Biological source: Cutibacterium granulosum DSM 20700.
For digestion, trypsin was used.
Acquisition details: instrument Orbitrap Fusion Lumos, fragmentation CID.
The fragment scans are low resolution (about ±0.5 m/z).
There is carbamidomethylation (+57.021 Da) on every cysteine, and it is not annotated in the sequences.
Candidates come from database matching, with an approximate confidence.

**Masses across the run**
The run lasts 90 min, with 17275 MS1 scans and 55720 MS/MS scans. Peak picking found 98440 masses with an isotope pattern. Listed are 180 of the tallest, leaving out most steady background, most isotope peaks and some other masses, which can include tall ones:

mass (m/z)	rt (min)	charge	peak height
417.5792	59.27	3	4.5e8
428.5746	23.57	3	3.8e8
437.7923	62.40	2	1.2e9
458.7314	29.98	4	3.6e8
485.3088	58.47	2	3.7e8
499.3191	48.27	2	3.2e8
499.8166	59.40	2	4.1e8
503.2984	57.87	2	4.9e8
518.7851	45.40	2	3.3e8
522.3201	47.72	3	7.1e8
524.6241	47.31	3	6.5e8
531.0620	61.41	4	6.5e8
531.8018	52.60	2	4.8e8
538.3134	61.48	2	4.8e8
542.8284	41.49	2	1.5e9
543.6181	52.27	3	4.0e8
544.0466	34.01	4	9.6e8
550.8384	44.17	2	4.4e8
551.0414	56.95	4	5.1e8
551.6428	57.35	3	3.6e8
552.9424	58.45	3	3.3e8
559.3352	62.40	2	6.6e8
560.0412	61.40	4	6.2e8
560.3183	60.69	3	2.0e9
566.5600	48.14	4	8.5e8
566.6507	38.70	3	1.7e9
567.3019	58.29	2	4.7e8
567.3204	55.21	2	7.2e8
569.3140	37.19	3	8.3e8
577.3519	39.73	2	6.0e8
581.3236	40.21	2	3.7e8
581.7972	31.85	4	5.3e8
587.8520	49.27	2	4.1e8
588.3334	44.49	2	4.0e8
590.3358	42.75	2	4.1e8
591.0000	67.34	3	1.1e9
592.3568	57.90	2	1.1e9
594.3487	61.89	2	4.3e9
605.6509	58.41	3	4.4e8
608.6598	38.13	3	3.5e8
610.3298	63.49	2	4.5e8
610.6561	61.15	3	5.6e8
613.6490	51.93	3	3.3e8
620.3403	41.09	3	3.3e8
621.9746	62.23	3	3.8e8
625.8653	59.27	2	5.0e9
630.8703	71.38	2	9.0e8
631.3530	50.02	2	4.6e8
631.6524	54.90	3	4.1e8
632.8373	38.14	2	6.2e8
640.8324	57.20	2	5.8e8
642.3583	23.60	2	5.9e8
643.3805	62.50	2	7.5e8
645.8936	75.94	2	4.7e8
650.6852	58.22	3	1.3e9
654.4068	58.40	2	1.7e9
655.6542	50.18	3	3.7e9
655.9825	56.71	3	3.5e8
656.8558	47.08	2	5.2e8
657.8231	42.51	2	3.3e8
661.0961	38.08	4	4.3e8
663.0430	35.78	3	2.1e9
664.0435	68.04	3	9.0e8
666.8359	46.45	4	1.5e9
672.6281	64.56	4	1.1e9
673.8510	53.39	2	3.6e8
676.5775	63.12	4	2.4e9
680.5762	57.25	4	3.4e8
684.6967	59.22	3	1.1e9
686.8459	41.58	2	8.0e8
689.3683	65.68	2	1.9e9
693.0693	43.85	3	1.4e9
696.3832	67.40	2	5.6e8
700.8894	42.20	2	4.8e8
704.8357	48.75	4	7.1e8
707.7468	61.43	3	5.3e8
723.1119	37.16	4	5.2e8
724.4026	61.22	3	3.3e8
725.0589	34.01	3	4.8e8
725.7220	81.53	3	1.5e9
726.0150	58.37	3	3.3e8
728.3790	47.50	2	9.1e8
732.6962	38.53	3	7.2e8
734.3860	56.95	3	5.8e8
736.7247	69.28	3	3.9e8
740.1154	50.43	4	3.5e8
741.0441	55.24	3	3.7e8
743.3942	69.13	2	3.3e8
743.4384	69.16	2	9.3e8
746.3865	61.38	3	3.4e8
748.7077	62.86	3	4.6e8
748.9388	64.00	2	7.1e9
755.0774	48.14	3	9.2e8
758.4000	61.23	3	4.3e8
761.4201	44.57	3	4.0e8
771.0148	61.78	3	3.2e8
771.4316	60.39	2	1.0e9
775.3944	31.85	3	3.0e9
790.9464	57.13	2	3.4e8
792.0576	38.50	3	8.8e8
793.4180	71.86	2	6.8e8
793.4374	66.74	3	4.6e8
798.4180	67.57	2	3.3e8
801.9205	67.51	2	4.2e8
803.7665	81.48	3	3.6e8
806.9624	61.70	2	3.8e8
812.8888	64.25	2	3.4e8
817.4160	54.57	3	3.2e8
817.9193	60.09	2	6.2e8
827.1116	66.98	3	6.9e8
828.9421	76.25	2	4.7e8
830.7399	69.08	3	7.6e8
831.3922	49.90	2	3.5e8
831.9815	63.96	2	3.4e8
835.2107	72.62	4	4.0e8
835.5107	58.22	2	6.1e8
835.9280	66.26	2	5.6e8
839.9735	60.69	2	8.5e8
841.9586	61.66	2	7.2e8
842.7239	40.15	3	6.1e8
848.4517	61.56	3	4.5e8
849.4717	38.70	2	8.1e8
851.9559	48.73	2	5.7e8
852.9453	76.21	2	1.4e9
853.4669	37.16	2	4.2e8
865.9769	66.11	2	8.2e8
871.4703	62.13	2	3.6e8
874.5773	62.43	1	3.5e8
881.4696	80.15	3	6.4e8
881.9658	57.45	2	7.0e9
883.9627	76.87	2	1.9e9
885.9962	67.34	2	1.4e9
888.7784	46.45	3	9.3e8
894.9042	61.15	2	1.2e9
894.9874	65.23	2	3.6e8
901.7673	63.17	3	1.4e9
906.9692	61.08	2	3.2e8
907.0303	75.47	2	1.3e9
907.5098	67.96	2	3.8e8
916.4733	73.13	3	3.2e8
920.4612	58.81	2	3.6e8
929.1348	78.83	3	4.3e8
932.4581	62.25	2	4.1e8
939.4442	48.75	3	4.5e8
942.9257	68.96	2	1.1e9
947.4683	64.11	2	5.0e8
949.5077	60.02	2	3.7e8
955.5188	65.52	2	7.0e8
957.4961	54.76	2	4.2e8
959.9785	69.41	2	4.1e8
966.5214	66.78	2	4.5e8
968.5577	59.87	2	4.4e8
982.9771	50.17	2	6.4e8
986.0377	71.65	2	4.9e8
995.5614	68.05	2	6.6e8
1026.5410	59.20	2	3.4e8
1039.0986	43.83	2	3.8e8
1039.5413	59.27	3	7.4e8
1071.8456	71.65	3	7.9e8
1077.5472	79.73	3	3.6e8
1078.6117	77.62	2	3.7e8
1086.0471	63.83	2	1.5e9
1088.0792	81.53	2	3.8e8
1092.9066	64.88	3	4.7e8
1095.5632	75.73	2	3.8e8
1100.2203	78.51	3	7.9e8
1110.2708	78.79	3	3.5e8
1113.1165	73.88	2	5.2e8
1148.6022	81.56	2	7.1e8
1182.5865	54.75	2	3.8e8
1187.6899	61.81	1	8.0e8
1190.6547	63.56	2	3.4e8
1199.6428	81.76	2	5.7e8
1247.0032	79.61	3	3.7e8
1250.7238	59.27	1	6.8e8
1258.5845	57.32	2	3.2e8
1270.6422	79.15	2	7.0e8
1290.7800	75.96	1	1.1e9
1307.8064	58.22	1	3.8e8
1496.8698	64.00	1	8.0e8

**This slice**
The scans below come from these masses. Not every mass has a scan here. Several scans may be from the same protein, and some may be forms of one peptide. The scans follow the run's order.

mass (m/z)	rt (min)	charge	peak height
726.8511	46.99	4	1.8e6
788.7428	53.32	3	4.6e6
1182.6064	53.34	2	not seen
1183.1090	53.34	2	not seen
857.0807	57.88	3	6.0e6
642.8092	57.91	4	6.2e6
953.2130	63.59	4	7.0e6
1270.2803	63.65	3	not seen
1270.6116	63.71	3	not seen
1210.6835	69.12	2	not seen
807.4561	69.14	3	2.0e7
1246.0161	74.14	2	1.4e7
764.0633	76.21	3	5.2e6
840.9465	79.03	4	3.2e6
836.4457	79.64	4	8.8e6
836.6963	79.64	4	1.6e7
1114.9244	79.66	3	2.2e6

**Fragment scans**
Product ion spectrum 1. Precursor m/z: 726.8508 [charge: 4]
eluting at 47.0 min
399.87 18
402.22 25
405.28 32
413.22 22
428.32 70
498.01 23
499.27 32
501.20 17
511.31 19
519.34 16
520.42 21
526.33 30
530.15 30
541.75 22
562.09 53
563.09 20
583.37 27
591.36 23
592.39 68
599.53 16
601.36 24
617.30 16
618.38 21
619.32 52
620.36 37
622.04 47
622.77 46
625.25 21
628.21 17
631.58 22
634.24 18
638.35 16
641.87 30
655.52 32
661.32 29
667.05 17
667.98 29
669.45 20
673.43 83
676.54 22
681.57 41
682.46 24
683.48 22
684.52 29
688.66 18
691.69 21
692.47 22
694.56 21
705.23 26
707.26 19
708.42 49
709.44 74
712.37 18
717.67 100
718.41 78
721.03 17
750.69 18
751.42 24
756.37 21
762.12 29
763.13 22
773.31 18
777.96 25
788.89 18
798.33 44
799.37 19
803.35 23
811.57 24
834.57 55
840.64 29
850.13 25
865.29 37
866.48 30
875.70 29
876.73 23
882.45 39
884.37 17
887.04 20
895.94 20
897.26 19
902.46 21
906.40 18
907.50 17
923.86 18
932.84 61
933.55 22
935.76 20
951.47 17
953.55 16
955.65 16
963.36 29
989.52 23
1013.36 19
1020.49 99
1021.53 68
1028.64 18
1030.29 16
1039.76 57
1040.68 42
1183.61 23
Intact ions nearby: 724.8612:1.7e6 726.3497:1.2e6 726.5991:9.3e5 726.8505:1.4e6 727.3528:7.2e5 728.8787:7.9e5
Identified fragments: {"932.84": "y(17)^2", "834.57": "y(15)^2", "619.32": "b(6)", "622.04": "y(17)^3", "798.33": "y(7)", "530.15": "y(5)", "661.32": "y(6)", "402.22": "y(4)", "902.46": "b(9)", "520.42": "b(10)^2", "799.37": "y(7) M+1", "884.37": "b(9)-18 or y(16)^2"}
Ranking:
  VDGPLHPADHPVDDEWAGPVHMQGIGR via the M+2 peak - almost certain

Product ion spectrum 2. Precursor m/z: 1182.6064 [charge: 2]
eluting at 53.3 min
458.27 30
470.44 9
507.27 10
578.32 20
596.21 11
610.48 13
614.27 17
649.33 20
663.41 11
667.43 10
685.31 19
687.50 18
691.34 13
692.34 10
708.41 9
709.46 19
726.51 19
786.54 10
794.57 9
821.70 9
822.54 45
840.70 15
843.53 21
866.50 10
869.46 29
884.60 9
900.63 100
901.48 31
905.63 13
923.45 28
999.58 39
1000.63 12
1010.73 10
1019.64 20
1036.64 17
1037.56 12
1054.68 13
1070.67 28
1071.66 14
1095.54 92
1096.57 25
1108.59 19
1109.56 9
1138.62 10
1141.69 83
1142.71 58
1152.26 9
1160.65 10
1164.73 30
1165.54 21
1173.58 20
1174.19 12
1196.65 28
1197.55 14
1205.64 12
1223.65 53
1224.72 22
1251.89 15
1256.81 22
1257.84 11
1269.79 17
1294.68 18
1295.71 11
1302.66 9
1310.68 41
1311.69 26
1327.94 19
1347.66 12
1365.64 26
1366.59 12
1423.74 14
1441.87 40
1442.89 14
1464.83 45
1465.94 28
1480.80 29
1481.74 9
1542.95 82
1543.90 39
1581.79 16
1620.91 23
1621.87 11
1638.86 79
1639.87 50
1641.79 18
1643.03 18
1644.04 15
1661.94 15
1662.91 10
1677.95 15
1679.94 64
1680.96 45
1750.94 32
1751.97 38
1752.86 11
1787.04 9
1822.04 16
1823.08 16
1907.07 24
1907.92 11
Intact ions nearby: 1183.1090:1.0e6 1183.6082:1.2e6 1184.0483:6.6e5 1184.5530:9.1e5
Identified fragments: {"900.63": "y(9)", "1095.54": "b(24)^2", "1141.69": "y(12)", "1542.95": "y(16)", "1679.94": "y(17)", "1142.71": "y(12) M+1", "1223.65": "b(13)", "1464.83": "b(16)", "1680.96": "y(17) M+1", "822.54": "b(9)", "1441.87": "y(15)", "999.58": "y(10)", "1543.90": "y(16) M+1", "1751.97": "y(18) M+1", "1750.94": "y(18)", "901.48": "y(9) M+1", "458.27": "y(4)", "1070.67": "y(11)", "923.45": "b(10)", "1465.94": "b(16) M+1", "1365.64": "b(15)", "1907.07": "b(21)", "1224.72": "b(13) M+1", "1256.81": "y(13)", "843.53": "y(8)", "1019.64": "b(11)-18", "1173.58": "precursor-18^2", "1108.59": "b(12)", "685.31": "b(8)", "1294.68": "b(14)", "687.50": "y(6)", "614.27": "b(7)", "1823.08": "y(19) M+1", "1822.04": "y(19)", "1677.95": "b(19)", "1661.94": "y(17)-18", "840.70": "y(17)^2", "1071.66": "y(11) M+1", "1442.89": "y(15) M+1", "905.63": "b(10)-18", "1205.64": "b(13)-18", "1347.66": "b(15)-18", "1037.56": "b(11)", "1000.63": "y(10) M+1", "1366.59": "b(15) M+1", "1295.71": "b(14) M+1", "1907.92": "b(21) M+1", "1257.84": "y(13) M+1", "667.43": "b(8)-18", "786.54": "y(7)", "794.57": "a(9)", "1109.56": "b(12) M+1"}
Ranking:
  AGVALMAAHTNADAAVGGVNDVLAR - almost certain

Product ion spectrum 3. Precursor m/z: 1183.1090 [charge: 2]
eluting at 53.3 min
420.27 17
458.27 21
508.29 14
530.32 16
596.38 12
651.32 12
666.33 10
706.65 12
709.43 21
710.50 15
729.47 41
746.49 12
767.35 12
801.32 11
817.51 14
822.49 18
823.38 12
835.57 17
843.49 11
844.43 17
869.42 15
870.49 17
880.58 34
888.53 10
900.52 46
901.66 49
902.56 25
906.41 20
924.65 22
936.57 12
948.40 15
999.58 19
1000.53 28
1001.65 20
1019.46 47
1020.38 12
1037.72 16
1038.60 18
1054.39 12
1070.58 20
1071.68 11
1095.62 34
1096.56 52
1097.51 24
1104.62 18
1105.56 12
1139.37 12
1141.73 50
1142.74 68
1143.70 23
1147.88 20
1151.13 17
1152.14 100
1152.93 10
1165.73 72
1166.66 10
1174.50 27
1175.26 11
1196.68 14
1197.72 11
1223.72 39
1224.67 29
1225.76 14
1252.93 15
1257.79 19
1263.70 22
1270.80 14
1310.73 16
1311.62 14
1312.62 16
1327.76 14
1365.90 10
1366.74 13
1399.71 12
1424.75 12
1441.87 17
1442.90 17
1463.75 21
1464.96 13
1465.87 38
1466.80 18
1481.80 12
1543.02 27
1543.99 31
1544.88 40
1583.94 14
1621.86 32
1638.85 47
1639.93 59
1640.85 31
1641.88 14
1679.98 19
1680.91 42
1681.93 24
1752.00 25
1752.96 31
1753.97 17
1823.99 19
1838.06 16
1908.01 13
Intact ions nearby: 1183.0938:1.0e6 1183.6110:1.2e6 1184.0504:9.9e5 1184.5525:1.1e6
Against scan 2, this peptide measures about 1.01 Da heavier. The peaks in common include that scan's b(9), y(4), y(8), y(9), y(10), y(11) and y(12).
Identified fragments: {"1141.73": "y(12)", "900.52": "y(9)", "1680.91": "y(17)", "1465.87": "b(16)", "1752.96": "y(18) M+1", "1543.99": "y(16)", "1752.00": "y(18)", "1681.93": "y(17) M+1", "458.27": "y(4)", "1070.58": "y(11)", "1147.88": "y(24)^2", "999.58": "y(10)", "1038.60": "b(11)", "822.49": "b(9)", "1466.80": "b(16) M+1", "1310.73": "y(14)-17", "1311.62": "y(14)-17 M+1", "1196.68": "a(13)", "1327.76": "y(14)", "1908.01": "b(21)", "1366.74": "b(15)", "596.38": "b(7)-18", "823.38": "b(9) M+1", "1424.75": "y(15)-18", "843.49": "y(8)", "1071.68": "y(11) M+1"}
Ranking:
  AGVALMAAHTN[Deamidated]ADAAVGGVNDVLAR - about even
  AGVALMAAHTNADAAVGGVN[Deamidated]DVLAR - less likely
  AGVALMAAHTNADAAVGGVNDVLAR via the M+1 peak - less likely

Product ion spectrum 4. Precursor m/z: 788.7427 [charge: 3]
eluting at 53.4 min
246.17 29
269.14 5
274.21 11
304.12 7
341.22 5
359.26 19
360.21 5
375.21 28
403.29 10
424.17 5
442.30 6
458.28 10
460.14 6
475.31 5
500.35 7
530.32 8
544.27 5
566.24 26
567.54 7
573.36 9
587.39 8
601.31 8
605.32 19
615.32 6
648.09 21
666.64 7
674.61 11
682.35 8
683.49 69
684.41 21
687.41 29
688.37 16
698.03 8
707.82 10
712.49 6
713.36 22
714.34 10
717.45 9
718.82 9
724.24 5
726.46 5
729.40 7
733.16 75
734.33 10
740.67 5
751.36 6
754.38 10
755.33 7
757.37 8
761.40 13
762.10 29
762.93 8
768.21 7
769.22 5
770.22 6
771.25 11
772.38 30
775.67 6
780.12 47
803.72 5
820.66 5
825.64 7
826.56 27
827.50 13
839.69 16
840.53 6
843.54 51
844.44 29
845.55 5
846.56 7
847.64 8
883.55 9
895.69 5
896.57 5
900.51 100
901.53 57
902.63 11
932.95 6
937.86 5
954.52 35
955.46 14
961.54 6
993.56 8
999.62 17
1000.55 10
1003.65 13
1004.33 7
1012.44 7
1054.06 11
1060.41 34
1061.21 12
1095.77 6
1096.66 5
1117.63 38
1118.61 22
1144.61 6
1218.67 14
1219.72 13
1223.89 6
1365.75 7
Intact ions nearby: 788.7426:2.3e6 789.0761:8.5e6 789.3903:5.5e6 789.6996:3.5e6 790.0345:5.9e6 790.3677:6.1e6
Same neutral mass as scan 2, in a different charge state and at about the same time. Recurring here: scan 2's b(15), b(24)^2, y(4), y(6), y(8), y(9) and y(10).
Identified fragments: {"900.51": "y(9)", "733.16": "b(16)^2", "683.49": "b(15)^2", "901.53": "y(9) M+1", "843.54": "y(8)", "1060.41": "b(23)^2", "772.38": "y(16)^2", "246.17": "y(2)", "844.44": "y(8) M+1", "687.41": "y(6)", "826.56": "y(8)-17", "648.09": "b(14)^2", "359.26": "y(3)", "999.62": "y(10)", "688.37": "y(6) M+1", "839.69": "b(19)^2", "827.50": "y(8)-17 M+1", "761.40": "b(17)^2", "1003.65": "b(22)^2", "1000.55": "y(10) M+1", "458.28": "y(4)", "883.55": "y(9)-17", "573.36": "y(5)", "500.35": "y(10)^2", "1365.75": "b(15)", "1095.77": "b(24)^2", "360.21": "y(3) M+1", "341.22": "y(3)-18"}
Ranking:
  AGVALMAAHTNADAAVGGVNDVLAR - almost certain

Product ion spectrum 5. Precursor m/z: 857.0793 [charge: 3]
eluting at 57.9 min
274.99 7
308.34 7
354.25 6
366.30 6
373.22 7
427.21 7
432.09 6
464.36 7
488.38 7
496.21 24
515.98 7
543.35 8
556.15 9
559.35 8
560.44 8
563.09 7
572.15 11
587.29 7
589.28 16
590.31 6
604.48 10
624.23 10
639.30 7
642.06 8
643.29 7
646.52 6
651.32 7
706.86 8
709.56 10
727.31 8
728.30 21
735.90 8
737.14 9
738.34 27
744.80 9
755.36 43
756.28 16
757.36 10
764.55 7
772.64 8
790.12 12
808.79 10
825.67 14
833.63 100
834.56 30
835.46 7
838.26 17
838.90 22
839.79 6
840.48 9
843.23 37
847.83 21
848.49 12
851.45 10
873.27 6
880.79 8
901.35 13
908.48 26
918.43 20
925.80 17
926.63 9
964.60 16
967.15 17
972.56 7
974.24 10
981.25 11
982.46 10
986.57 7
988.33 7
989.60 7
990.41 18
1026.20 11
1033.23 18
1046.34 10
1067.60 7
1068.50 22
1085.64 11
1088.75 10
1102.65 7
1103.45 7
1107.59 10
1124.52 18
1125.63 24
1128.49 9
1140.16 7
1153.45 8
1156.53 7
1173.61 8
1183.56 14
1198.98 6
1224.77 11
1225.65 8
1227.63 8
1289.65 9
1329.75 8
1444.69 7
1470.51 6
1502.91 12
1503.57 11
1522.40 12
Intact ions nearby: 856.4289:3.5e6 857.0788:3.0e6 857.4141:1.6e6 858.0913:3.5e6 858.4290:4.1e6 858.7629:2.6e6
Identified fragments: {"833.63": "y(7)", "755.36": "b(6)", "834.56": "y(7) M+1", "738.34": "b(6)-17", "918.43": "b(7)", "1124.52": "y(10)", "990.41": "b(18)^2", "589.28": "y(5)", "756.28": "b(6) M+1", "901.35": "b(7)-17", "624.23": "b(5)-18 or b(11)^2", "1107.59": "y(10)-17", "727.31": "y(20)^3 or a(6)", "1227.63": "y(22)^2", "1102.65": "b(9)", "1067.60": "y(9)", "373.22": "b(3)-17", "274.99": "b(2)", "563.09": "y(10)^2", "989.60": "b(8)", "1444.69": "b(13)", "590.31": "y(5) M+1"}
Ranking:
  NCDDHLYAIGSVVGPHPFPSMVR via the M+1 peak - almost certain

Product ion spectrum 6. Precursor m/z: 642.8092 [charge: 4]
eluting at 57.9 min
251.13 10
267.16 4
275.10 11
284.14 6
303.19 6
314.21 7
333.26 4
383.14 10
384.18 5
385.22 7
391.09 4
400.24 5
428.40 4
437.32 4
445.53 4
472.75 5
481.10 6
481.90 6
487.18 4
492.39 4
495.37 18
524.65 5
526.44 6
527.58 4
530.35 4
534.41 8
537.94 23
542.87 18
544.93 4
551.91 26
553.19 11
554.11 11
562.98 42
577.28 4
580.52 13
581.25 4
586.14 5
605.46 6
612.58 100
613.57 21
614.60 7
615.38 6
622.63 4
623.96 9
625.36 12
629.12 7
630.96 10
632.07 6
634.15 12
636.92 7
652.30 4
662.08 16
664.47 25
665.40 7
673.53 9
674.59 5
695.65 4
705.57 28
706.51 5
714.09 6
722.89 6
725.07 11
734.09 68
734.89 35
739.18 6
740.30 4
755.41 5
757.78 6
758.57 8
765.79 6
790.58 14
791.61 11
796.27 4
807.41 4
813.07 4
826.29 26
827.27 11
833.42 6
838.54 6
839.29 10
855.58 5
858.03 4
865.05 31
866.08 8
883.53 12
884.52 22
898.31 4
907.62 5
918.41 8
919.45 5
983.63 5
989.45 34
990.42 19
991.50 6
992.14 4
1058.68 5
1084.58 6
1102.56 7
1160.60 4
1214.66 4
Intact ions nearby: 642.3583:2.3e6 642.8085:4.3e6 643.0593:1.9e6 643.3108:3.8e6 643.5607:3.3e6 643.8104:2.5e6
Identified fragments: {"612.58": "y(11)^2", "734.09": "y(14)^2", "562.98": "y(10)^2", "989.45": "b(8)", "705.57": "y(13)^2", "551.91": "b(9)^2", "826.29": "y(16)^2", "664.47": "b(12)-18^2", "495.37": "b(8)^2", "662.08": "y(12)^2", "790.58": "y(15)^2", "580.52": "b(10)^2", "275.10": "b(2)", "725.07": "y(14)-18^2", "623.96": "b(11)^2", "673.53": "b(12)^2", "918.41": "b(7)", "1102.56": "b(9)", "833.42": "y(7)", "755.41": "b(6)", "919.45": "b(7) M+1", "492.39": "y(4)"}
Ranking:
  NCDDHLYAIGSVVGPHPFPSMVR - almost certain

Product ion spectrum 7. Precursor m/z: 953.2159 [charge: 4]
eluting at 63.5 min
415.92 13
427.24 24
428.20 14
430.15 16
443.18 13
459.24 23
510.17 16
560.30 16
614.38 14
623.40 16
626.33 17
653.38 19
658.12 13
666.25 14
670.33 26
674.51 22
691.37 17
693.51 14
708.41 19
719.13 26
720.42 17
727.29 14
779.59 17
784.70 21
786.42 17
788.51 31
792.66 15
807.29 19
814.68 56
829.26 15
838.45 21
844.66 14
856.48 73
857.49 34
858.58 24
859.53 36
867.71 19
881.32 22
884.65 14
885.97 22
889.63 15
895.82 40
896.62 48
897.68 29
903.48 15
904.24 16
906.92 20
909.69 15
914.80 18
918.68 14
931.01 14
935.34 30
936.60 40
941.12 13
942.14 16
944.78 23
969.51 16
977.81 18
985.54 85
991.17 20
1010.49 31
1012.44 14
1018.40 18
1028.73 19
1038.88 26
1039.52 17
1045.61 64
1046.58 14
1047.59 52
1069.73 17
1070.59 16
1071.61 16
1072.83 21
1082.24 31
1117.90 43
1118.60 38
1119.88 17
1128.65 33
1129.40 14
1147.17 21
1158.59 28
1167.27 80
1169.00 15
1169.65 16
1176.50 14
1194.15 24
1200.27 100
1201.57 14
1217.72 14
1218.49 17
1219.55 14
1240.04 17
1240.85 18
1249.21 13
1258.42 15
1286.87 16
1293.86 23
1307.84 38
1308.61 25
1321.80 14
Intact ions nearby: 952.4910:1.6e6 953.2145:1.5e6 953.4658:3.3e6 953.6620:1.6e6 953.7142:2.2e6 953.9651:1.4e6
Identified fragments: {"985.54": "y(28)^3", "856.48": "b(8)", "814.68": "y(15)^2", "1047.59": "y(30)^3", "1117.90": "y(21)^2 or b(32)^3", "895.82": "b(18)^2 or y(16)^2", "857.49": "b(8) M+1", "788.51": "b(15)^2", "1010.49": "y(18)^2 or b(20)^2", "1082.24": "y(20)^2", "670.33": "b(6)", "427.24": "b(4)", "459.24": "y(4)", "1217.72": "y(23)^2", "727.29": "b(7)"}
Ranking:
  VLVDDQGEPDAVHSIASGLDYPGVGPQHAYFDQVGR via the M+1 peak - more likely than not
  VLVDDQGEPDAVHSIASGLDYPGVGPQ[Deamidated]HAYFDQVGR - less likely

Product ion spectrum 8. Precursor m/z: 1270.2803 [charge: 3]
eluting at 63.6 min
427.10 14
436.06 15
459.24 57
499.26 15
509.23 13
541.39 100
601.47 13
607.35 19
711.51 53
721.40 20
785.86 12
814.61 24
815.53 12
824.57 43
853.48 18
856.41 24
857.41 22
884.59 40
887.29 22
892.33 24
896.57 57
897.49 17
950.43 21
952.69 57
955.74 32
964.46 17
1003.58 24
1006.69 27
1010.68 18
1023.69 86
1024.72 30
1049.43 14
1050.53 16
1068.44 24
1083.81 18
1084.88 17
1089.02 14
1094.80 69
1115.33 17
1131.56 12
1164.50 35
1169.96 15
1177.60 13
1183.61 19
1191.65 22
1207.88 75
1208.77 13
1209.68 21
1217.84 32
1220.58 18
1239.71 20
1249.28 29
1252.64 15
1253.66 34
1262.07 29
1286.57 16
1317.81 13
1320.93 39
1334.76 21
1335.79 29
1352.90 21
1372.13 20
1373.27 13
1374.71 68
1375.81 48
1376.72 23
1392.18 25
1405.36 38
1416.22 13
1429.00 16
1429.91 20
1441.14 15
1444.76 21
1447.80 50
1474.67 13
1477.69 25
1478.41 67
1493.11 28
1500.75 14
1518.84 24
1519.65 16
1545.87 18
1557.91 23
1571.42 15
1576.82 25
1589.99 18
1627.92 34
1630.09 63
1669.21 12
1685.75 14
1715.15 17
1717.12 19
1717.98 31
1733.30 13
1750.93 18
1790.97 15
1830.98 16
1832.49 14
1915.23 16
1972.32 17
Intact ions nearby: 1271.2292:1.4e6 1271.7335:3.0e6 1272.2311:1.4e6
Identified fragments: {"1374.71": "y(12)", "459.24": "y(4)", "952.69": "b(19)^2", "884.59": "y(7)", "1627.92": "y(15)", "1217.84": "y(23)^2", "955.74": "y(8)", "1335.79": "y(25)^2", "1477.69": "y(28)^2", "1068.44": "b(10)", "856.41": "b(8)", "814.61": "y(15)^2", "1557.91": "b(15)-18", "1444.76": "b(14)-18", "721.40": "y(6)", "1220.58": "y(10)", "1429.00": "y(27)^2", "1286.57": "y(24)^2 or b(26)-18^2", "1050.53": "b(10)-18", "1790.97": "y(16) or b(18)", "1317.81": "y(11)"}
Ranking:
  VLVDDQGEPDAVHSIASGLDYPGVGPQHAYFDQVGR - highly likely

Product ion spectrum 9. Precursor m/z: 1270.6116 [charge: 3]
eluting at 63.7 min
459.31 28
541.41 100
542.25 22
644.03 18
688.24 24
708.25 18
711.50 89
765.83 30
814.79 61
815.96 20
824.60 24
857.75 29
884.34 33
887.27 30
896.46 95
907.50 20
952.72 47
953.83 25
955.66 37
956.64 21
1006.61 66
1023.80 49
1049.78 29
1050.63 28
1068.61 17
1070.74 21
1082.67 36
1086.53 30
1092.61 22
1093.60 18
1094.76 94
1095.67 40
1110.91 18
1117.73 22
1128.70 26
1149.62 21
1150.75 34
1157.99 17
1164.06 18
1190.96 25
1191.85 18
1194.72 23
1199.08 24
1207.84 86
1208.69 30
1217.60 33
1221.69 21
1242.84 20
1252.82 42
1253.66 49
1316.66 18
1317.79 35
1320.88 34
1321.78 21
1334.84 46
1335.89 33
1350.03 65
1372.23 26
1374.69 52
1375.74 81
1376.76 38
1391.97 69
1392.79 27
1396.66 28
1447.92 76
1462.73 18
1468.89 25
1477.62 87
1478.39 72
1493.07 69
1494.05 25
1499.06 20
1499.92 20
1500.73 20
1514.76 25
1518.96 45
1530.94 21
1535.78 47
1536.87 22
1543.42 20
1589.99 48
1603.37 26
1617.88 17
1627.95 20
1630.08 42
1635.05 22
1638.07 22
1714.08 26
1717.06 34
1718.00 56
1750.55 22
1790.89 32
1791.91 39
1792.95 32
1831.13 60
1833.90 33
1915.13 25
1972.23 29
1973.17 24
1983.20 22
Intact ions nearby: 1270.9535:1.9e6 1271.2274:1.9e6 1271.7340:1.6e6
Identified fragments: {"1477.62": "y(28)^2", "1375.74": "b(13)", "1374.69": "y(12)", "952.72": "b(19)^2", "1376.76": "b(13) M+1", "955.66": "y(8)", "1317.79": "y(11)", "1217.60": "y(23)^2", "884.34": "y(7)", "1790.89": "y(16) or b(18)", "765.83": "y(14)^2", "459.31": "y(4)", "688.24": "b(13)^2 or y(12)^2", "1117.73": "y(21)^2 or b(32)^3", "1092.61": "y(9)", "1530.94": "y(14)", "956.64": "y(8) M+1", "1627.95": "y(15)", "1462.73": "b(14)", "1093.60": "y(9) M+1", "1068.61": "b(10)"}
Ranking:
  VLVDDQGEPDAVHSIASGLDYPGVGPQHAYFDQVGR via the M+1 peak - about even
  VLVDDQGEPDAVHSIASGLDYPGVGPQ[Deamidated]HAYFDQVGR - less likely
  VLVDDQ[Deamidated]GEPDAVHSIASGLDYPGVGPQHAYFDQVGR - less likely

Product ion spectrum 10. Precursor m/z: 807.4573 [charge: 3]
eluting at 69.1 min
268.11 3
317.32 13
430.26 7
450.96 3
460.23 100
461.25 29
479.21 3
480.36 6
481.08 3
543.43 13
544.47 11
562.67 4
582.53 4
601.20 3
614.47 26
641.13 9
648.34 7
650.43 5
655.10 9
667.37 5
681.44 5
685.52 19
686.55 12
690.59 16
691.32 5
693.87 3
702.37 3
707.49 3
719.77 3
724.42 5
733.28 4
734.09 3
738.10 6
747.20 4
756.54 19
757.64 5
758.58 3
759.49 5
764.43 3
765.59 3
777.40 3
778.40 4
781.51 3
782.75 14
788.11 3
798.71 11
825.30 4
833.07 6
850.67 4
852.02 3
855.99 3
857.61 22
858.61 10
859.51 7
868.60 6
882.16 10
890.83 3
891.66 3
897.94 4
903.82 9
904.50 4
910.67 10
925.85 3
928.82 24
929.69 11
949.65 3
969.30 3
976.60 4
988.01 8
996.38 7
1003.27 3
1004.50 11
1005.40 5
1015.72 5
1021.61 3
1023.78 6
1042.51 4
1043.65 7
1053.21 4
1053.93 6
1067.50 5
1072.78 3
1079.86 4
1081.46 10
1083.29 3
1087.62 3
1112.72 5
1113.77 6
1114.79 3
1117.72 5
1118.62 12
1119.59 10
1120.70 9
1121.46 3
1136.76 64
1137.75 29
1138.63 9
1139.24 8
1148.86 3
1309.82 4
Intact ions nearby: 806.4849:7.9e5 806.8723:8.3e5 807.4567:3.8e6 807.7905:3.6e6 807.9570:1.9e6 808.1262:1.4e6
Identified fragments: {"614.47": "y(6)", "857.61": "y(9)", "685.52": "y(7)", "756.54": "y(8)", "690.59": "b(15)^2", "782.75": "b(17)^2", "543.43": "y(5)", "317.32": "y(3)", "910.67": "y(20)^2 or y(10)-18", "858.61": "y(9) M+1", "1081.46": "b(24)^2", "655.10": "b(14)^2", "430.26": "y(4)", "833.07": "b(18)^2", "868.60": "b(19)^2", "759.49": "b(8)", "1112.72": "y(12)", "757.64": "y(8) M+1", "702.37": "b(7)"}
Ranking:
  STVIAETGAGQHGVALATAAALLGLK - almost certain

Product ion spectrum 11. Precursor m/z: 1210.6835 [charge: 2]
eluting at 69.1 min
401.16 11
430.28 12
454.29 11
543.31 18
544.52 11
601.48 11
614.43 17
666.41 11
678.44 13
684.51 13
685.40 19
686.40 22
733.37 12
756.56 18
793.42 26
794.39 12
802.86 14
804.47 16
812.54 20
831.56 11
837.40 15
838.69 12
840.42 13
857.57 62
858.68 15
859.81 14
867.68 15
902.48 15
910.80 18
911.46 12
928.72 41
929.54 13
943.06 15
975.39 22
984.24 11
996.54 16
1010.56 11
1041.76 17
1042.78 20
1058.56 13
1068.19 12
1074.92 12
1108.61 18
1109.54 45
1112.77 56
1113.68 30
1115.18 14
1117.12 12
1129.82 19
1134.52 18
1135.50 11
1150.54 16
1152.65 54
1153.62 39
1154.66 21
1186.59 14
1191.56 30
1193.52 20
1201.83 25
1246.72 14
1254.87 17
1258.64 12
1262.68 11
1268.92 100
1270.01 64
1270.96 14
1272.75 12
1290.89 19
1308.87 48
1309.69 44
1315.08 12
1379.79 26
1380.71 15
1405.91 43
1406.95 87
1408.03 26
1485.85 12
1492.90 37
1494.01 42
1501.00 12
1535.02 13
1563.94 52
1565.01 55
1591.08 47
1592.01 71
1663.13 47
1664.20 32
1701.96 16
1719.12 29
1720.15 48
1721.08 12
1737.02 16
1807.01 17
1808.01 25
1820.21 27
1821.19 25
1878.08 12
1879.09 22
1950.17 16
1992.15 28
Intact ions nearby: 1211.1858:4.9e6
The same neutral mass as scan 10, in a different charge state and at about the same time. Shared peaks include scan 10's y(4), y(6), y(8), y(9) and y(12).
Identified fragments: {"1268.92": "y(14)", "1270.01": "y(14) M+1", "857.57": "y(9)", "1112.77": "y(12)", "1565.01": "b(17) M+1", "1152.65": "b(12)", "1563.94": "b(17)", "1308.87": "b(14)", "1591.08": "y(17)", "1309.69": "b(14) M+1", "1405.91": "y(15)", "1494.01": "b(16) M+1", "928.72": "y(10)", "1153.62": "b(12) M+1", "1492.90": "b(16)", "1113.68": "y(12) M+1", "1719.12": "y(19)", "1820.21": "y(20)", "1379.79": "b(15)", "1201.83": "precursor-18^2", "1821.19": "y(20) M+1", "975.39": "y(21)^2", "812.54": "b(9)-18", "910.80": "y(20)^2", "756.56": "y(8)", "1041.76": "y(11)", "1807.01": "b(20)", "614.43": "y(6)", "1380.71": "b(15) M+1", "858.68": "y(9) M+1", "929.54": "y(10) M+1", "684.51": "b(7)-18", "1878.08": "b(21)", "430.28": "y(4)", "601.48": "b(6)", "454.29": "b(5)-18", "831.56": "y(18)^2"}
Ranking:
  STVIAETGAGQHGVALATAAALLGLK - almost certain

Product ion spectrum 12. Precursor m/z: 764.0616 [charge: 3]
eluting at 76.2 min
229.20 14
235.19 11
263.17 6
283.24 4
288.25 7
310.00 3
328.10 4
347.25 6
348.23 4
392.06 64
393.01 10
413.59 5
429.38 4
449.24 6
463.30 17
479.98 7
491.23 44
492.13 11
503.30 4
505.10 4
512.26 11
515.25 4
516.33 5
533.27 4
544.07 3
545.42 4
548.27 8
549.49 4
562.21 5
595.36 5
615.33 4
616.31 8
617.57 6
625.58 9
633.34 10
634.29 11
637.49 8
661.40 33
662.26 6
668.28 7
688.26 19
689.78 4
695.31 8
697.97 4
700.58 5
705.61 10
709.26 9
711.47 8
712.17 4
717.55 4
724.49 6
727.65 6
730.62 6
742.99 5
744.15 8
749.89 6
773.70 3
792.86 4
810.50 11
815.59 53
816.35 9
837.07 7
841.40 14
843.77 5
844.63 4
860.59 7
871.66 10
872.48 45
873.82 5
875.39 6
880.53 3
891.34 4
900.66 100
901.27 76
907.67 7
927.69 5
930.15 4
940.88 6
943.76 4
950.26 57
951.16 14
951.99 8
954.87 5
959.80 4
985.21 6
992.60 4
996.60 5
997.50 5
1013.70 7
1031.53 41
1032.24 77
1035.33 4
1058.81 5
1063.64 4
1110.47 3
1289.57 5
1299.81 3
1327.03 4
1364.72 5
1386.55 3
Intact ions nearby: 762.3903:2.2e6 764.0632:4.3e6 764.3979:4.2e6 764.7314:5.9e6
Identified fragments: {"900.66": "y(16)^2", "392.06": "b(3)", "950.26": "y(17)^2", "815.59": "y(14)^2", "491.23": "b(4)", "1031.53": "y(18)^2", "661.40": "b(6)", "688.26": "y(18)^3", "463.30": "a(4)", "229.20": "b(2)", "492.13": "b(4) M+1", "512.26": "y(4)", "871.66": "y(15)^2", "633.34": "a(6)", "393.01": "b(3) M+1", "625.58": "y(5)", "548.27": "b(5)", "662.26": "b(6) M+1"}
Ranking:
  VEYVGITDDQVLDAFLHLSR - almost certain

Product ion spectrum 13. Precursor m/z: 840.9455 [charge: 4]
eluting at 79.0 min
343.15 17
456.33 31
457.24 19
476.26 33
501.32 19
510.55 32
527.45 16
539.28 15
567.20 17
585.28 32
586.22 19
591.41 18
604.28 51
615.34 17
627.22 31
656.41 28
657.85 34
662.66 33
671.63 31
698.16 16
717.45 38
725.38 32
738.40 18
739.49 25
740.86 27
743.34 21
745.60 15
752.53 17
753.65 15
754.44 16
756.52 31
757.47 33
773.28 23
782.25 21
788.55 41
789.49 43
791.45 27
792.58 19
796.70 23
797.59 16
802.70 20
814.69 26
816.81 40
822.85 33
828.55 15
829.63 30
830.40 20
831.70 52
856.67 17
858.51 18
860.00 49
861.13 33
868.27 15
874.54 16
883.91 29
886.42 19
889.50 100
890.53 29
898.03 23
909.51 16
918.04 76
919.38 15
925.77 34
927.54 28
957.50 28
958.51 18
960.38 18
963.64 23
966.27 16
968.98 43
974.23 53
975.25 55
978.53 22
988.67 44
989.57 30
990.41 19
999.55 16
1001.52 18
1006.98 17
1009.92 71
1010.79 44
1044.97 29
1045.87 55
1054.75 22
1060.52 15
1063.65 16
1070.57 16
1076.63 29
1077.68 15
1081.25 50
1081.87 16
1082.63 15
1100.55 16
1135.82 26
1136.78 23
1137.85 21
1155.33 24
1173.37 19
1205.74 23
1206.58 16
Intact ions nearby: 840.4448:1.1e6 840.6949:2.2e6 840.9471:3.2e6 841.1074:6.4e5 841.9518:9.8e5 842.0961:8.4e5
Identified fragments: {"918.04": "y(16)^2", "1009.92": "y(18)^2", "1045.87": "y(19)^2", "1081.25": "y(20)^2", "968.98": "y(27)^3", "757.47": "b(8)", "585.28": "b(6)", "456.33": "b(5)", "656.41": "b(7)", "739.49": "b(8)-18", "1001.52": "b(10)", "343.15": "b(4)", "1100.55": "b(11)"}
Ranking:
  VATALEATDEVVAAAIDSGAQ[Deamidated]M[Oxidation]LLVHHPLLMR via the M+1 peak - more likely than not
  VATALEATDEVVAAAIDSGAQMLLVHHPLLM[Oxidation]R via the M+2 peak - less likely

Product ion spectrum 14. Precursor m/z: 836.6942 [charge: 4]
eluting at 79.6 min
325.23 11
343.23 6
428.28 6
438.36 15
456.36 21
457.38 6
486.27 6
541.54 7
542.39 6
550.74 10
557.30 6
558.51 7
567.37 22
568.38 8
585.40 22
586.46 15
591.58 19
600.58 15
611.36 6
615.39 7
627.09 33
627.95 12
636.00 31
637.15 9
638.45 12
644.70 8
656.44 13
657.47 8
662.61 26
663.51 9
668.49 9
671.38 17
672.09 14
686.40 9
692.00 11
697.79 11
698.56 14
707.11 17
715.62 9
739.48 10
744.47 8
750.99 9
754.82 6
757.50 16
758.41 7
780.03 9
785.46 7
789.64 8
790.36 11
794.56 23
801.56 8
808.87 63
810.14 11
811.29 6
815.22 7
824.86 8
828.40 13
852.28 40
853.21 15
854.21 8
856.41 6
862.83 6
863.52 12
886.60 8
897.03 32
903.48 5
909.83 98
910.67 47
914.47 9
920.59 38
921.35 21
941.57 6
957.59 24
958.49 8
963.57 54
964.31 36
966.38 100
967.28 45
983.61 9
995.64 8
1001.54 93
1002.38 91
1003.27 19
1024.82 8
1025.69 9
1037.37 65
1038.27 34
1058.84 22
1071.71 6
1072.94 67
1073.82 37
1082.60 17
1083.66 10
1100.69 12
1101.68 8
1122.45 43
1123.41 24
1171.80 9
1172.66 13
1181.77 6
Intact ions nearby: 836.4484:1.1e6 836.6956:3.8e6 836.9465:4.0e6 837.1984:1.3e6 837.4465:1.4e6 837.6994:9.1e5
Identified fragments: {"966.38": "y(17)^2", "909.83": "y(16)^2", "1001.54": "b(10)", "1072.94": "y(20)^2", "1037.37": "y(19)^2", "963.57": "y(27)^3", "1122.45": "y(21)^2", "920.59": "y(26)^3", "897.03": "y(25)^3", "585.40": "b(6)", "567.37": "b(6)-18", "1058.84": "b(22)^2 or y(30)^3", "456.36": "b(5)", "1082.60": "b(11)-18 or y(31)^3", "757.50": "b(8)", "438.36": "b(5)-18", "656.44": "b(7)", "638.45": "b(7)-18", "1100.69": "b(11)", "325.23": "b(4)-18", "739.48": "b(8)-18", "983.61": "b(10)-18", "1171.80": "b(24)^2", "1101.68": "b(11) M+1", "568.38": "b(6)-18 M+1", "558.51": "y(9)^2", "758.41": "b(8) M+1", "343.23": "b(4)", "1181.77": "b(12)-18", "457.38": "b(5) M+1", "611.36": "y(5)-18", "903.48": "y(7)"}
Ranking:
  VATALEATDEVVAAAIDSGAQ[Deamidated]MLLVHHPLLMR - about even
  VATALEATDEVVAAAIDSGAQMLLVHHPLLMR via the M+1 peak - less likely

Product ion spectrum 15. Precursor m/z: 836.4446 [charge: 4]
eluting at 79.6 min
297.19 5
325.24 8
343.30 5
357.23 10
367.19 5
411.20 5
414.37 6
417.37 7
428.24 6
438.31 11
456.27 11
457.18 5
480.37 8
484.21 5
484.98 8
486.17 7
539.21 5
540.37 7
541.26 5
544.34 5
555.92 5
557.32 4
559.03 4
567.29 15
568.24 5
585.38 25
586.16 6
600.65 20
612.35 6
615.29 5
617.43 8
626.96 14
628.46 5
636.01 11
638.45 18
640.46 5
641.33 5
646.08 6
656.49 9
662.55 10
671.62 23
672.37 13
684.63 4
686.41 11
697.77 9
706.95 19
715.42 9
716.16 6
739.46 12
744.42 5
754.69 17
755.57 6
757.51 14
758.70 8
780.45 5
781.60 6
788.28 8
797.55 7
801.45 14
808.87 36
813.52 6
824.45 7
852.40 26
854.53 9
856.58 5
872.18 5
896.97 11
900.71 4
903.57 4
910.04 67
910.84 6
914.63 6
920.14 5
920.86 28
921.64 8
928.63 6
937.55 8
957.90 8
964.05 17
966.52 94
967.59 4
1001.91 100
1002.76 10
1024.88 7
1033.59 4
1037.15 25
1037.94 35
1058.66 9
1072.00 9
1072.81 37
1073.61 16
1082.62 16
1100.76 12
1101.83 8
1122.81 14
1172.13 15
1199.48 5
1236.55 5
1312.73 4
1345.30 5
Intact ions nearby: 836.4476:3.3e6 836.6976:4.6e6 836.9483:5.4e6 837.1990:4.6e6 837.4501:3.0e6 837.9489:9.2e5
Identified fragments: {"1001.91": "y(18)^2", "966.52": "y(17)^2", "1072.81": "y(20)^2", "808.87": "y(14)^2", "1037.15": "y(19)^2", "585.38": "b(6)", "638.45": "b(7)-18", "754.69": "b(16)-18^2", "1082.62": "b(11)-18", "1172.13": "y(22)^2", "567.29": "b(6)-18", "757.51": "b(8)", "739.46": "b(8)-18", "1100.76": "b(11)", "438.31": "b(5)-18", "456.27": "b(5)", "854.53": "b(9)-18", "656.49": "b(7)", "1101.83": "b(11) M+1", "758.70": "b(8) M+1", "325.24": "b(4)-18", "928.63": "b(20)^2", "568.24": "b(6)-18 M+1", "343.30": "b(4)", "903.57": "y(7)"}
Ranking:
  VATALEATDEVVAAAIDSGAQMLLVHHPLLMR - almost certain

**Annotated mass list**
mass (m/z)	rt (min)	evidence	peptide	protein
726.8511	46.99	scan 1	VDGPLHPADHPVDDEWAGPVHMQGIGR via the M+2 peak	GTP cyclohydrolase 1 type 2 homolog (A0A9X5LTT2)
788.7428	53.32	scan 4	AGVALMAAHTNADAAVGGVNDVLAR	GTP cyclohydrolase 1 type 2 homolog (A0A9X5LTT2)
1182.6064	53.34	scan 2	AGVALMAAHTNADAAVGGVNDVLAR	GTP cyclohydrolase 1 type 2 homolog (A0A9X5LTT2)
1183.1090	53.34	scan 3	AGVALMAAHTN[Deamidated]ADAAVGGVNDVLAR (uncertain)	GTP cyclohydrolase 1 type 2 homolog (A0A9X5LTT2), if the peptide is right
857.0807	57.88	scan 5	NCDDHLYAIGSVVGPHPFPSMVR via the M+1 peak	trpB
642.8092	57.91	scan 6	NCDDHLYAIGSVVGPHPFPSMVR	trpB
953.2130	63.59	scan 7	VLVDDQGEPDAVHSIASGLDYPGVGPQHAYFDQVGR via the M+1 peak (uncertain)	trpB
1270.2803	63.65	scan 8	VLVDDQGEPDAVHSIASGLDYPGVGPQHAYFDQVGR	trpB
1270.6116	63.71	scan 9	VLVDDQGEPDAVHSIASGLDYPGVGPQHAYFDQVGR via the M+1 peak (uncertain)	trpB
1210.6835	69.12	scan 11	STVIAETGAGQHGVALATAAALLGLK	trpB
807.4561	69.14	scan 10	STVIAETGAGQHGVALATAAALLGLK	trpB
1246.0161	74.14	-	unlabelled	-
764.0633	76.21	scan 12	VEYVGITDDQVLDAFLHLSR	trpB
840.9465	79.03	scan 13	VATALEATDEVVAAAIDSGAQ[Deamidated]M[Oxidation]LLVHHPLLMR via the M+1 peak (modification uncertain)	GTP cyclohydrolase 1 type 2 homolog (A0A9X5LTT2)
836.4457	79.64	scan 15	VATALEATDEVVAAAIDSGAQMLLVHHPLLMR	GTP cyclohydrolase 1 type 2 homolog (A0A9X5LTT2)
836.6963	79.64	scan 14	VATALEATDEVVAAAIDSGAQ[Deamidated]MLLVHHPLLMR (uncertain)	GTP cyclohydrolase 1 type 2 homolog (A0A9X5LTT2), if the peptide is right
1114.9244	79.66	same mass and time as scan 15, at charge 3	VATALEATDEVVAAAIDSGAQMLLVHHPLLMR	GTP cyclohydrolase 1 type 2 homolog (A0A9X5LTT2)

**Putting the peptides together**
- Scans 1, 2, 4, 13 and 15: 3 peptides of GTP cyclohydrolase 1 type 2 homolog (L860_08225, A0A9X5LTT2). These scans cover residues 40-71, 92-116 and 122-148 of its 279 residues. Scans 3 and 14 may belong here too.
- Scans 5, 6, 7, 8, 9, 10, 11 and 12: 4 peptides of Tryptophan synthase beta chain (trpB, U1GFH6). These scans cover residues 139-164, 215-237 and 321-376 of its 444 residues.